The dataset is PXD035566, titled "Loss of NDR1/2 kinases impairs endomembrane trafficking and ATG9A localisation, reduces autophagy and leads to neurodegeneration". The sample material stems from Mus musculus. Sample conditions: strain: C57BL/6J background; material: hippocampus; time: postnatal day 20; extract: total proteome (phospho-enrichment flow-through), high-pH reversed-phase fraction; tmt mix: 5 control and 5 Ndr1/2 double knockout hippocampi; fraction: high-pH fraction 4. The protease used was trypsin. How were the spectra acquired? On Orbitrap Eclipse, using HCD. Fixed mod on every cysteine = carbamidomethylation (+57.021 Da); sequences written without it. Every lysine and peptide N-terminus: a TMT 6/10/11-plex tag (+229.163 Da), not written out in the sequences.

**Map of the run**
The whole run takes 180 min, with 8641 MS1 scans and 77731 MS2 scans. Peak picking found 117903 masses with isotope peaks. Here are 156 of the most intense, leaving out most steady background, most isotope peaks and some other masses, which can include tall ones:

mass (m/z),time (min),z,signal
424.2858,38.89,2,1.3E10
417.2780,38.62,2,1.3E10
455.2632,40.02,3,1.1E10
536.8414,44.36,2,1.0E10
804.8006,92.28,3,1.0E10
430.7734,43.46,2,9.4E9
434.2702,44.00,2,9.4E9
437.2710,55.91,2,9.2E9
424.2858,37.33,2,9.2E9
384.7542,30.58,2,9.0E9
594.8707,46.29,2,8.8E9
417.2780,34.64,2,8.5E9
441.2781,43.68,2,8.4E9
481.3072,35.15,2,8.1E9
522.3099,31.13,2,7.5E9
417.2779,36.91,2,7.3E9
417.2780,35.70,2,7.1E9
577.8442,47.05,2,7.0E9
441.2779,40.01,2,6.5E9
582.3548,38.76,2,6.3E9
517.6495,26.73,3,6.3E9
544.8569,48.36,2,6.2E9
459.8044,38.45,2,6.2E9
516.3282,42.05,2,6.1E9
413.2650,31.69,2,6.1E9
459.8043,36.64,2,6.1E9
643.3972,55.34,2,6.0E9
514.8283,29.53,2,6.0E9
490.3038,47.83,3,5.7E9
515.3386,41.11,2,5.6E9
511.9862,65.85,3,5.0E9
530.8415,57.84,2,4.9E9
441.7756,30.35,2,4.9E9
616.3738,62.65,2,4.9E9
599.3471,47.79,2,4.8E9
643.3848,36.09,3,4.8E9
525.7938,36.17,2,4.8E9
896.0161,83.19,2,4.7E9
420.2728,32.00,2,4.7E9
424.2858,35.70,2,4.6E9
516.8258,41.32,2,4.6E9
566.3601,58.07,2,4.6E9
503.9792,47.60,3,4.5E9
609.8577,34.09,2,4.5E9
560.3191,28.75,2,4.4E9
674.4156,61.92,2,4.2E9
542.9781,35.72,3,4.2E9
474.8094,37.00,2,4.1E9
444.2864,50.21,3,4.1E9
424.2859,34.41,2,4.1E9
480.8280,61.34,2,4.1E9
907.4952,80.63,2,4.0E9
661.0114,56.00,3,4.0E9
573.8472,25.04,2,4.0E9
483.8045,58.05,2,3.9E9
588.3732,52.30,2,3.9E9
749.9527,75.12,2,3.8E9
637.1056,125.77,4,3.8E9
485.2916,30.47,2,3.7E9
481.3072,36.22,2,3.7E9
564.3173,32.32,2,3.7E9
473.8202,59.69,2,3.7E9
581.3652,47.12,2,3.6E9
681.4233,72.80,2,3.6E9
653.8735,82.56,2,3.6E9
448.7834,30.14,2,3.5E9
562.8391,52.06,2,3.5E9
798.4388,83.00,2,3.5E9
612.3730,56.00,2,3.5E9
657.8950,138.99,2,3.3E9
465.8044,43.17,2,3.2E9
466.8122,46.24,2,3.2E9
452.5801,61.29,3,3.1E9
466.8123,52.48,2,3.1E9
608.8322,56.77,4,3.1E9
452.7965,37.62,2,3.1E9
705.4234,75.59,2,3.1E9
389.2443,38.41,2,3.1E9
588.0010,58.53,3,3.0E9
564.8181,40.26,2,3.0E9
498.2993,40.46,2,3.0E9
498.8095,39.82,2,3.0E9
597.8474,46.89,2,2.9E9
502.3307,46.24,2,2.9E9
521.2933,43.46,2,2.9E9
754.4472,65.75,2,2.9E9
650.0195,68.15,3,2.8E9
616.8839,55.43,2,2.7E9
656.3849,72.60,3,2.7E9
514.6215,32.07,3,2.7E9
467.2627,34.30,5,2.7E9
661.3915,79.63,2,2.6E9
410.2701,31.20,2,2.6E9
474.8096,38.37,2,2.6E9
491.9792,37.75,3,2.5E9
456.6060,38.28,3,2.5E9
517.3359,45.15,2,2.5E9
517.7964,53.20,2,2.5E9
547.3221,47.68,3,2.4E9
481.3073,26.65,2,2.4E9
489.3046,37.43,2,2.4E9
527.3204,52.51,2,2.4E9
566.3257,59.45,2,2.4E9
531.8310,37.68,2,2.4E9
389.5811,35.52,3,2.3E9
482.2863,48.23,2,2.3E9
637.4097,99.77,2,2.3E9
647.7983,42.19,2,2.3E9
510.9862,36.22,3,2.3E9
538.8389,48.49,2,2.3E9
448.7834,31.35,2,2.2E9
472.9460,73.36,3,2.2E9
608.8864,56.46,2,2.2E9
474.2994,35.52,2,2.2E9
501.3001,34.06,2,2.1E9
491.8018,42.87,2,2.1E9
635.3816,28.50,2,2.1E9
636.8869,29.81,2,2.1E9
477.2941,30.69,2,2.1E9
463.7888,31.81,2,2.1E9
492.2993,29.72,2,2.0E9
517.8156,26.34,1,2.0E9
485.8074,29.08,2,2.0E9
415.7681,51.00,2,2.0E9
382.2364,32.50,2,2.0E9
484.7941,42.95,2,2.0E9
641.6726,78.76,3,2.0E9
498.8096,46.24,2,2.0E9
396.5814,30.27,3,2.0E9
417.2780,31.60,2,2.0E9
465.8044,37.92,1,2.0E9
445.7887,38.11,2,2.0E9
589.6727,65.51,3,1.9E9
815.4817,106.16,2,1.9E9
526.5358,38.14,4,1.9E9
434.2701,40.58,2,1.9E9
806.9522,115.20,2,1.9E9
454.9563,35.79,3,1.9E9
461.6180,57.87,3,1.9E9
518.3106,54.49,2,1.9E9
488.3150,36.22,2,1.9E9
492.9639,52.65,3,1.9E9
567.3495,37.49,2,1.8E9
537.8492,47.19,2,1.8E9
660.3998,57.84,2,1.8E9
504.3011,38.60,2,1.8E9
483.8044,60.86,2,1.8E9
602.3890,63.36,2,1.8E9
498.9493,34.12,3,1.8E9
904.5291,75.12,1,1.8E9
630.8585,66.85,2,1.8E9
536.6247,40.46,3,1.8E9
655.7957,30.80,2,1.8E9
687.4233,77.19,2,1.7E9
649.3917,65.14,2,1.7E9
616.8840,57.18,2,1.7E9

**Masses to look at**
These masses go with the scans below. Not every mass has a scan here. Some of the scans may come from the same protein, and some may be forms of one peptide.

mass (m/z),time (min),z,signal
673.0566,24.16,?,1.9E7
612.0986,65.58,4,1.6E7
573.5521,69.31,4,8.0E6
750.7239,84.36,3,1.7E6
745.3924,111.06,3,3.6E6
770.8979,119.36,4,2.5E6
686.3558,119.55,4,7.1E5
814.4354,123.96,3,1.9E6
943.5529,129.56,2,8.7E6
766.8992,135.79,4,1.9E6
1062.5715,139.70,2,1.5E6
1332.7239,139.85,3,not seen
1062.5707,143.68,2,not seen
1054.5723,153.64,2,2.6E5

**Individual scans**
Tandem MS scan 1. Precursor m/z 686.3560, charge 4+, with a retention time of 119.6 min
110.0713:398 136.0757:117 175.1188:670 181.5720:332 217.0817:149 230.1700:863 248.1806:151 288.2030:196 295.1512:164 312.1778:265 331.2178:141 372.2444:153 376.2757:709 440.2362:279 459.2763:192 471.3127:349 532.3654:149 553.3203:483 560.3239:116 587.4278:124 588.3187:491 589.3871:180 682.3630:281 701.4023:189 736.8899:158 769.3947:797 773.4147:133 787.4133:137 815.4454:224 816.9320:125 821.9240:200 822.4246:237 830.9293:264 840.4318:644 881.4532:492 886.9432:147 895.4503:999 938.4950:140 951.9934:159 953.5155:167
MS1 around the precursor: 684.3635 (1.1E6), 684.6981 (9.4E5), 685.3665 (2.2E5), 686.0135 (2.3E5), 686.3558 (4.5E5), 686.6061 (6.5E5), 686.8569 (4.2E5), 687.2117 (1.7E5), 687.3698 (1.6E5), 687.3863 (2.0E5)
Candidate sequences: {"TQELNMLREQTSELASELQHR": 0.99}
Source protein: GRIP1-associated protein 1 (Gripap1, Q8VD04)
Fragment assignments: imm H (110.07), y1+ (175.12), internal SE (217.08), cleaved tag (230.17), y2-NH3+ (295.15), y2+ (312.18), b1+ (331.22), y3+ (440.24), b2+ (459.28), y4+ (553.32), a3+ (560.32), b3+ (588.32), y5+ (682.36), b4+ (701.40), b10++ (736.89), y6+ (769.39), b11++ (787.41), b5+ (815.45), b12-H2O++ (821.92), y7-H2O+ (822.42), b12++ (830.93), y7+ (840.43), b13-NH3++ (886.94), b13++ (895.45), b14++ (951.99), y8+ (953.52)

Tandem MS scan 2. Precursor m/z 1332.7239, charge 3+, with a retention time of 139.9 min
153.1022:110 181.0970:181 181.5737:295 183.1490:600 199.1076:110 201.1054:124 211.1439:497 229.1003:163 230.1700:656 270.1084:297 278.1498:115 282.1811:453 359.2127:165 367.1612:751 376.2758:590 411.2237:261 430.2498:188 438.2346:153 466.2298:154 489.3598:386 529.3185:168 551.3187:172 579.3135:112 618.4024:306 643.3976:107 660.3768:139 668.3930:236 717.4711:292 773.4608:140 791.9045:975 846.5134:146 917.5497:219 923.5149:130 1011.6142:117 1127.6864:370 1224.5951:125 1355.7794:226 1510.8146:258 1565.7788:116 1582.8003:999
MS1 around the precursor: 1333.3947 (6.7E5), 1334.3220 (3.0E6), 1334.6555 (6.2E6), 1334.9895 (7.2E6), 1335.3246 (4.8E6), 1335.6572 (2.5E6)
Candidate sequences: {"EAVRPSAVGEGQGDPPGDVLPTPLAPMPLAEVELK as its M+1 isotope": 0.90}
Source protein: GRIP1-associated protein 1 (Gripap1, Q8VD04)
Fragment assignments: internal PT-H2O (181.10), internal LP-CO (183.15), internal PT (199.11), internal PM-CO (201.11), internal LP (211.14), internal PM (229.10), cleaved tag (230.17), internal GDP (270.11), internal PLA (282.18), b1+ (359.21), internal GDPP (367.16), y1+ (376.28), internal PLAE (411.22), b2+ (430.25), internal PPGDV (466.23), y2+ (489.36), b3+ (529.32), internal PPGDVL (579.31), y3+ (618.40), b4-NH3+ (668.39), y4+ (717.47), b14++ (791.90), y5+ (846.51), y6+ (917.55), b7-NH3+ (923.51), y8+ (1127.69), y10+ (1355.78), b14-NH3+ (1565.78), b14+ (1582.80)

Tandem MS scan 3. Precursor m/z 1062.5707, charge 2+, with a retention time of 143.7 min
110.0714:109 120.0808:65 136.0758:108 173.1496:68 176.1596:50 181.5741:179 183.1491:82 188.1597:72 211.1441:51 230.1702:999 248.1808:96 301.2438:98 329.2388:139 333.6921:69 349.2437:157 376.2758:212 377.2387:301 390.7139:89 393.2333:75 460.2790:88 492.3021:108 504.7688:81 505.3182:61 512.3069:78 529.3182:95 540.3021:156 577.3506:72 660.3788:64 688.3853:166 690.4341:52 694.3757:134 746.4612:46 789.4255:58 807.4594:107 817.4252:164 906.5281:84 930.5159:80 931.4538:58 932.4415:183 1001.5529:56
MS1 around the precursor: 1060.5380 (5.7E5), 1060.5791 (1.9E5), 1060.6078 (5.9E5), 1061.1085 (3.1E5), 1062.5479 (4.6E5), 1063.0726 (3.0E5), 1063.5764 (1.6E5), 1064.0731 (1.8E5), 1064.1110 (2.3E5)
Candidate sequences: {"VMLDELAM[Oxidation]ETLQEK": 0.99}
Source protein: GRIP1-associated protein 1 (Gripap1, Q8VD04)
Fragment assignments: cleaved tag (230.17), a1+ (301.24), b1+ (329.24), y1+ (376.28), b2+ (460.28), y2+ (505.32), b4+ (688.39), y4+ (746.46), b5+ (817.43), b6+ (930.52), b7+ (1001.55)

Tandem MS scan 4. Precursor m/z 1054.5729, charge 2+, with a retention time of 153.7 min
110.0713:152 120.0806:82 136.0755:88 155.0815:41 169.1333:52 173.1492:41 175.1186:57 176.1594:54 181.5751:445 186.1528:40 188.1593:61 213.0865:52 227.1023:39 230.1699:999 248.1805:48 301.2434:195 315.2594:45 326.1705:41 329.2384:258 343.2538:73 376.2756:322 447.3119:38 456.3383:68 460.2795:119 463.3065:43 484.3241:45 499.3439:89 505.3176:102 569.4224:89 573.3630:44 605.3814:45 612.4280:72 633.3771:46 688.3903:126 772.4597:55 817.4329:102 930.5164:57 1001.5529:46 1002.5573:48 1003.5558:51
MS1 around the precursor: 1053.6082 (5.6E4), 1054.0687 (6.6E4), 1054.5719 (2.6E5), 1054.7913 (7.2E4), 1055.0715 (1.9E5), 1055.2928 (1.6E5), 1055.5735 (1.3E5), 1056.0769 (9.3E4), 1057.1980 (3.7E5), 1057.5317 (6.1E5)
Compared with scan 3, the neutral mass is about 16.00 Da lighter. Recurring here: scan 3's b1+, b2+, b4+, b5+, b6+, b7+, y1+ and y2+.
Candidate sequences: {"VMLDELAMETLQEK": 0.99}
Source protein: GRIP1-associated protein 1 (Gripap1, Q8VD04)
Fragment assignments: cleaved tag (230.17), a1+ (301.24), b1+ (329.24), y1+ (376.28), b2+ (460.28), y2+ (505.32), b3+ (573.36), y3+ (633.38), b4+ (688.39), b5+ (817.43), b6+ (930.52), b7+ (1001.55), b7+ isotope (1002.56), b7+ 2nd isotope (1003.56)

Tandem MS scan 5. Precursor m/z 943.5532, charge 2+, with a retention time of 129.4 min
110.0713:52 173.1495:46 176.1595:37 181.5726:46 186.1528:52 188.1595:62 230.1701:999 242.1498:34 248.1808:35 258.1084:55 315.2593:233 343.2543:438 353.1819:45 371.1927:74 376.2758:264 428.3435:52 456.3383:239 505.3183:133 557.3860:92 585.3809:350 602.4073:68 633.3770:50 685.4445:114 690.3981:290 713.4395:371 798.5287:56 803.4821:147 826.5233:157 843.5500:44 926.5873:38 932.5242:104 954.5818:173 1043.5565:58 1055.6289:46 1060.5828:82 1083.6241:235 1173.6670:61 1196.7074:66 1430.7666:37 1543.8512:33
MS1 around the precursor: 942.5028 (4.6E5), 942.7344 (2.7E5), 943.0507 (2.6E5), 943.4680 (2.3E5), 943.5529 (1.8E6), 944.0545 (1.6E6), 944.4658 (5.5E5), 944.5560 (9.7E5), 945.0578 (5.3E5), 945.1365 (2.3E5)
Candidate sequences: {"LLEQLQEIGQEK": 0.99}
Source protein: GRIP1-associated protein 1 (Gripap1, Q8VD04)
Fragment assignments: cleaved tag (230.17), internal QL (242.15), internal EQ (258.11), a1+ (315.26), b1+ (343.25), internal LEQ-H2O (353.18), internal LEQ (371.19), y1+ (376.28), a2+ (428.34), b2+ (456.34), y2+ (505.32), a3+ (557.39), b3+ (585.38), y3+ (633.38), a4+ (685.44), y4+ (690.40), b4+ (713.44), a5+ (798.53), y5+ (803.48), b5+ (826.52), a6+ (926.59), y6+ (932.52), b6+ (954.58), y7-NH3+ (1043.56), a7+ (1055.63), y7+ (1060.58), b7+ (1083.62), y8+ (1173.67), b8+ (1196.71), y10+ (1430.77), y11+ (1543.85)

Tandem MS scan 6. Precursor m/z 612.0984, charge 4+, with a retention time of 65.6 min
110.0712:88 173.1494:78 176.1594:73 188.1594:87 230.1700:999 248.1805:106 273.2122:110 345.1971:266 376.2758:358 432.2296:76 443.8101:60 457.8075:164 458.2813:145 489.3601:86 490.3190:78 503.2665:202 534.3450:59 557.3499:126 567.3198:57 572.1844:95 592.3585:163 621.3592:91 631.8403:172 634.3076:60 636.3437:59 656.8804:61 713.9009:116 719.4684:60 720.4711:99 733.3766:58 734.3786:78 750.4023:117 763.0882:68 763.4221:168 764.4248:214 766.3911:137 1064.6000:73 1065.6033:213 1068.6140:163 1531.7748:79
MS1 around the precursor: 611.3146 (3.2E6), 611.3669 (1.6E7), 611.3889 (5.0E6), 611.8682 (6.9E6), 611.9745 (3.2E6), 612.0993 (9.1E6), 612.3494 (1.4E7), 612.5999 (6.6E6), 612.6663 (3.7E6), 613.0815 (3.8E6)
Candidate sequences: {"DLVKPGDENLREMNK": 0.99}
Source protein: GRIP1-associated protein 1 (Gripap1, Q8VD04)
Fragment assignments: cleaved tag (230.17), b1+ (345.20), y1+ (376.28), b4++ (457.81), b2+ (458.28), y2+ (490.32), b3+ (557.35), y7++ (567.32), b7++ (592.36), y3+ (621.36), y8++ (631.84), b8++ (656.88), b9++ (713.90), y4-NH3+ (733.38), y4+ (750.40), y11++ (766.39), y11+ (1531.77)

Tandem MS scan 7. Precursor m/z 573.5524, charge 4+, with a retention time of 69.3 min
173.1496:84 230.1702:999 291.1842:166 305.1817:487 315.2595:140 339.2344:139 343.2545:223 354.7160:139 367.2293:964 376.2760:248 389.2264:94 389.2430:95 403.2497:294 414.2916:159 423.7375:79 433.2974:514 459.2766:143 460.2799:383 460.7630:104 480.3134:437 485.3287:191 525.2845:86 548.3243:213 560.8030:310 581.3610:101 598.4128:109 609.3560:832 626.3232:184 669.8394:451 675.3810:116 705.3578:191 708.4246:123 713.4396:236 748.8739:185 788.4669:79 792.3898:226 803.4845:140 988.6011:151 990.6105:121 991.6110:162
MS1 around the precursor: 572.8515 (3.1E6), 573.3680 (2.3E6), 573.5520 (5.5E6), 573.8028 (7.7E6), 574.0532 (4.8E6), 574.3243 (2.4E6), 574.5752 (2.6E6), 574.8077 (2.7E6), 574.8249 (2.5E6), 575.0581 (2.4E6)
Candidate sequences: {"HLEVSSASMAEDLCRK": 0.99}
Source protein: GRIP1-associated protein 1 (Gripap1, Q8VD04)
Fragment assignments: cleaved tag (230.17), b3++ (305.18), a1+ (339.23), b4++ (354.72), b1+ (367.23), y1+ (376.28), b5-H2O++ (389.23), y4++ (403.25), y5++ (460.76), b2+ (480.31), y6++ (525.28), y7++ (560.80), a3+ (581.36), b3+ (609.36), y8++ (626.32), y9++ (669.84), y3-NH3+ (675.38), y10++ (705.36), b4+ (708.42), y11++ (748.87), y4-NH3+ (788.47), y12++ (792.39)

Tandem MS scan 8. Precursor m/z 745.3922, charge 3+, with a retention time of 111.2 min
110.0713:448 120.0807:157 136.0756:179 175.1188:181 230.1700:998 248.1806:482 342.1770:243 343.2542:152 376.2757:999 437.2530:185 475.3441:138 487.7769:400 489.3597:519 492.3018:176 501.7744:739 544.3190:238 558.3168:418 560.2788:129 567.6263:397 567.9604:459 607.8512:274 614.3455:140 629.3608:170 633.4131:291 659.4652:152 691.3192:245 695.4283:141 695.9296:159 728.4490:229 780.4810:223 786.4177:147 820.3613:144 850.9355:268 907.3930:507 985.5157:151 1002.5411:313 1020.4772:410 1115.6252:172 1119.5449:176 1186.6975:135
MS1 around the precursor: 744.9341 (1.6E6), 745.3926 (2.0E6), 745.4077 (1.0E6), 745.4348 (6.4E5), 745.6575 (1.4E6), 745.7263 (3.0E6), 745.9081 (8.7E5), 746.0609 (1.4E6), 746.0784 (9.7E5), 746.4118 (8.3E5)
Candidate sequences: {"SRTGLEELVLSEMNSPSR": 0.99}
Source protein: GRIP1-associated protein 1 (Gripap1, Q8VD04)
Fragment assignments: y1+ (175.12), cleaved tag (230.17), y3-NH3+ (342.18), b6++ (437.25), b7++ (501.77), b8++ (558.32), y5+ (560.28), b9++ (607.85), b4-NH3+ (614.35), y6+ (691.32), y7+ (820.36), y8+ (907.39), b7-NH3+ (985.52), b7+ (1002.54), y9+ (1020.48), b8+ (1115.63), y10+ (1119.54)

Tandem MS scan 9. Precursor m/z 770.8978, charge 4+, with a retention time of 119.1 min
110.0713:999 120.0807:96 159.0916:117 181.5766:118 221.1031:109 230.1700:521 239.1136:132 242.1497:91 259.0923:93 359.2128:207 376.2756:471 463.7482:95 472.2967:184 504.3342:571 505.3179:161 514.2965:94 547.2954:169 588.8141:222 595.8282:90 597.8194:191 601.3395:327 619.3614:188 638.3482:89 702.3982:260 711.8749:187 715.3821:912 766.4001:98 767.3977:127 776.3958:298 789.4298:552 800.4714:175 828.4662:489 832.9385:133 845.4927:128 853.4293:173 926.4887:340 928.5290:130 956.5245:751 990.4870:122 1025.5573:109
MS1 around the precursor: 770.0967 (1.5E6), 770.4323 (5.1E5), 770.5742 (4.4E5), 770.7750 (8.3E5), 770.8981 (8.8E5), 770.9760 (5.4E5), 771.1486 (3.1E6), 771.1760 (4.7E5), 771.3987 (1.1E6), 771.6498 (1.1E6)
Candidate sequences: {"ELENLQHTVEELQAQVHSM[Oxidation]DGAK": 0.99}
Source protein: GRIP1-associated protein 1 (Gripap1, Q8VD04)
Fragment assignments: imm H (110.07), internal HT-H2O (221.10), cleaved tag (230.17), internal HT (239.11), internal LQ (242.15), internal EE (259.09), b1+ (359.21), y1+ (376.28), b2+ (472.30), y3+ (504.33), b7++ (547.30), b8-H2O++ (588.81), b8++ (597.82), b3+ (601.34), y4+ (619.36), b9-H2O++ (638.35), y5-CH4SO+ (702.40), b10++ (711.87), b4+ (715.38), y5+ (766.40), b11-H2O++ (767.40), b11++ (776.40), y6-CH4SO+ (789.43), a5+ (800.47), b5+ (828.47), b12++ (832.94), y6+ (853.43), y7-CH4SO+ (926.49), a6+ (928.53), b6+ (956.52), y7+ (990.49), y8-CH4SO+ (1025.56)

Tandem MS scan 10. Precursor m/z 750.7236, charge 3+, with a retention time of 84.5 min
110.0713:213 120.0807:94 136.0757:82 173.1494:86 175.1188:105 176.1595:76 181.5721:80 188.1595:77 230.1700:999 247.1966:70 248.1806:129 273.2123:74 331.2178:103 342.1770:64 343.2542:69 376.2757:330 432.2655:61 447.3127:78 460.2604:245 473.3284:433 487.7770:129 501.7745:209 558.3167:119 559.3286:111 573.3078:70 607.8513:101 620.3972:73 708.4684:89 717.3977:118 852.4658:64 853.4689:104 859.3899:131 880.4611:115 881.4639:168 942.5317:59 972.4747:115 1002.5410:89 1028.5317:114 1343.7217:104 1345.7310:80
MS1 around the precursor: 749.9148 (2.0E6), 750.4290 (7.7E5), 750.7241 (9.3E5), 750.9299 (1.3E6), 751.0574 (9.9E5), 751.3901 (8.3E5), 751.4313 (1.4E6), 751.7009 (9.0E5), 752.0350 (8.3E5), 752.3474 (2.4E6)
Compared with scan 8, the neutral mass is about 15.99 Da heavier. Recurring here: that scan's b7+, b7++, b8++, b9++ and y1+.
Candidate sequences: {"SRTGLEELVLSEM[Oxidation]NSPSR": 0.60}
Source protein: GRIP1-associated protein 1 (Gripap1, Q8VD04), if the peptide is right
Fragment assignments: y1+ (175.12), cleaved tag (230.17), y3-NH3+ (342.18), b7++ (501.77), b8++ (558.32), b9++ (607.85), y8-CH4SO+ (859.39), y9-CH4SO+ (972.47), b7+ (1002.54)

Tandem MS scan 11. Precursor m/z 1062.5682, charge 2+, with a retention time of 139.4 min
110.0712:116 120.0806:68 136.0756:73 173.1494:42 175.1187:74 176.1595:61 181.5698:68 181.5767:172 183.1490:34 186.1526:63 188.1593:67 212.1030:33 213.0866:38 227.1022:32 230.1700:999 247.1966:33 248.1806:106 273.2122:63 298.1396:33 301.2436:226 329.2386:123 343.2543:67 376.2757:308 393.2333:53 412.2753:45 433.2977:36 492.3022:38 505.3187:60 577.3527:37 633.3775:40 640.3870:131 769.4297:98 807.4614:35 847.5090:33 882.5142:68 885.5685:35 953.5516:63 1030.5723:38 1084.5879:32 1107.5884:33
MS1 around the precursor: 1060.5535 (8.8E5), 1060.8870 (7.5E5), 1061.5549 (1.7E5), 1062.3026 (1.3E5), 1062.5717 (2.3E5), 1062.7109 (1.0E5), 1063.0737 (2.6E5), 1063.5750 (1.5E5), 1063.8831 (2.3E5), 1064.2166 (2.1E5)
Same precursor as scan 3, but 4 min earlier. A modification may sit on another residue here, which would move the fragments between the two sites. The peaks in common include that scan's b1+, y1+ and y2+.
Candidate sequences: {"VM[Oxidation]LDELAMETLQEK": 0.80, "VMLDELAM[Oxidation]ETLQEK": 0.10}
Positional isomers that this scan does not fully resolve.
Source protein: GRIP1-associated protein 1 (Gripap1, Q8VD04)
Fragment assignments, assuming the first: cleaved tag (230.17), a1+ (301.24), b1+ (329.24), y1+ (376.28), b2-CH4SO+ (412.28), y2+ (505.32), y3+ (633.38), b4-CH4SO+ (640.39), b5-CH4SO+ (769.43), y5+ (847.51), b6-CH4SO+ (882.51), b7-CH4SO+ (953.55), prec-CH4SO++ (1030.57), b8-CH4SO+ (1084.59), y7+ (1107.59)

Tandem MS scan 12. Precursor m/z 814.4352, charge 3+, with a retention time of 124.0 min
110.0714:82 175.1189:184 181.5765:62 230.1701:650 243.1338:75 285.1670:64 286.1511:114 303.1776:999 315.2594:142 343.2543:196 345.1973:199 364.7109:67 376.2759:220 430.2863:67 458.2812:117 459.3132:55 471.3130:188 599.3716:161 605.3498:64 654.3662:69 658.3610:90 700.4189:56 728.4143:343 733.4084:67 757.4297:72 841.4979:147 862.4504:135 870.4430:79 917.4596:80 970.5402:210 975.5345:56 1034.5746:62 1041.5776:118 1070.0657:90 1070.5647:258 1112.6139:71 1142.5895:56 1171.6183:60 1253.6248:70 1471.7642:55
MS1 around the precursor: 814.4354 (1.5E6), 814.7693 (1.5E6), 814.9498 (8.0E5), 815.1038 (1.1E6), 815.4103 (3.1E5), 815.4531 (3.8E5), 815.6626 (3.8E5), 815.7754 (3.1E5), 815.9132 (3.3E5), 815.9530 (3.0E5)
Candidate sequences: {"LQQELEAANQSLAELRDQR": 0.99}
Source protein: GRIP1-associated protein 1 (Gripap1, Q8VD04)
Fragment assignments: y1+ (175.12), cleaved tag (230.17), internal EL (243.13), y2-H2O+ (285.17), y2-NH3+ (286.15), y2+ (303.18), a1+ (315.26), b1+ (343.25), b2+ (471.31), b3+ (599.37), a4+ (700.42), b4+ (728.41), b5+ (841.50), y7-NH3+ (870.44), b6+ (970.54), b7+ (1041.58), b17++ (1070.07), y9-NH3+ (1070.56), b8+ (1112.61), y13+ (1471.76)

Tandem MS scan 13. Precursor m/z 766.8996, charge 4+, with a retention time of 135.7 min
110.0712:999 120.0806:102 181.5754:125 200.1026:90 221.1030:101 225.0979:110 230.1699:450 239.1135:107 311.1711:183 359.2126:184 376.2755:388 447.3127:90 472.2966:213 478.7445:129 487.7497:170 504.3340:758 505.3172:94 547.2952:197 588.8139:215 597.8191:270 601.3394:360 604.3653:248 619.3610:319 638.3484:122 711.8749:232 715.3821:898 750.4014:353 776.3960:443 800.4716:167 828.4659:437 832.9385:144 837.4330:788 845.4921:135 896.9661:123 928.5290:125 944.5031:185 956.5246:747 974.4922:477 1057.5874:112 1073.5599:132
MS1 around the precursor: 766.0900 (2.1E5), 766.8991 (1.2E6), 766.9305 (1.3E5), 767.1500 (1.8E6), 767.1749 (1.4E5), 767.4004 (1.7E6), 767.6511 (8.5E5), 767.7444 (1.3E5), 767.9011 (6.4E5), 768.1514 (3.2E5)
Relative to scan 9, this peptide measures about 15.99 Da lighter. Recurring here: that scan's b7++, b8++, b10++, b11++, b12++, y1+, y3+ and y4+. Moved by the same mass: that scan's y5+ to 750.40, y6+ to 837.43, y7+ to 974.49.
Candidate sequences: {"ELENLQHTVEELQAQVHSMDGAK": 0.99}
Source protein: GRIP1-associated protein 1 (Gripap1, Q8VD04)
Fragment assignments: imm H (110.07), internal QA (200.10), internal HT-H2O (221.10), internal HS (225.10), cleaved tag (230.17), internal HT (239.11), b1+ (359.21), y1+ (376.28), y2+ (447.31), b2+ (472.30), y7-H2O++ (478.74), y7++ (487.75), y3+ (504.33), b7++ (547.30), b8-H2O++ (588.81), b8++ (597.82), b3+ (601.34), y4+ (619.36), b9-H2O++ (638.35), b10++ (711.87), b4+ (715.38), y5+ (750.40), b11++ (776.40), a5+ (800.47), b5+ (828.47), b12++ (832.94), y6+ (837.43), b13++ (896.97), a6+ (928.53), b6+ (956.52), y7+ (974.49), y8+ (1073.56)

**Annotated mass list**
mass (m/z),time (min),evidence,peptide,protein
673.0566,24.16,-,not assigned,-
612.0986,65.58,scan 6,DLVKPGDENLREMNK,Gripap1
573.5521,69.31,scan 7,HLEVSSASMAEDLCRK,Gripap1
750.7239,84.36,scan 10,SRTGLEELVLSEM[Oxidation]NSPSR (uncertain),"Gripap1, if the peptide is right"
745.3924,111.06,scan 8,SRTGLEELVLSEMNSPSR,Gripap1
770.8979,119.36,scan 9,ELENLQHTVEELQAQVHSM[Oxidation]DGAK,Gripap1
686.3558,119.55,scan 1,TQELNMLREQTSELASELQHR,Gripap1
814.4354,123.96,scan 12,LQQELEAANQSLAELRDQR,Gripap1
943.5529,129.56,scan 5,LLEQLQEIGQEK,Gripap1
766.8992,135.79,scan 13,ELENLQHTVEELQAQVHSMDGAK,Gripap1
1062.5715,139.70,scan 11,VM[Oxidation]LDELAMETLQEK (site uncertain),Gripap1
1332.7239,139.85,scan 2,EAVRPSAVGEGQGDPPGDVLPTPLAPMPLAEVELK as its M+1 isotope,Gripap1
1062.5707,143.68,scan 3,VMLDELAM[Oxidation]ETLQEK,Gripap1
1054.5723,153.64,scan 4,VMLDELAMETLQEK,Gripap1

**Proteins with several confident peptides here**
- Scans 1, 2, 3, 4, 5, 6, 7, 8, 9, 11, 12 and 13: 9 peptides of GRIP1-associated protein 1 (Gripap1, Q8VD04). These scans cover residues 157-191, 277-295, 318-338, 366-377, 396-409, 465-487, 606-623, 696-711 and 744-758 of its 806 residues. Scan 10 may belong here too.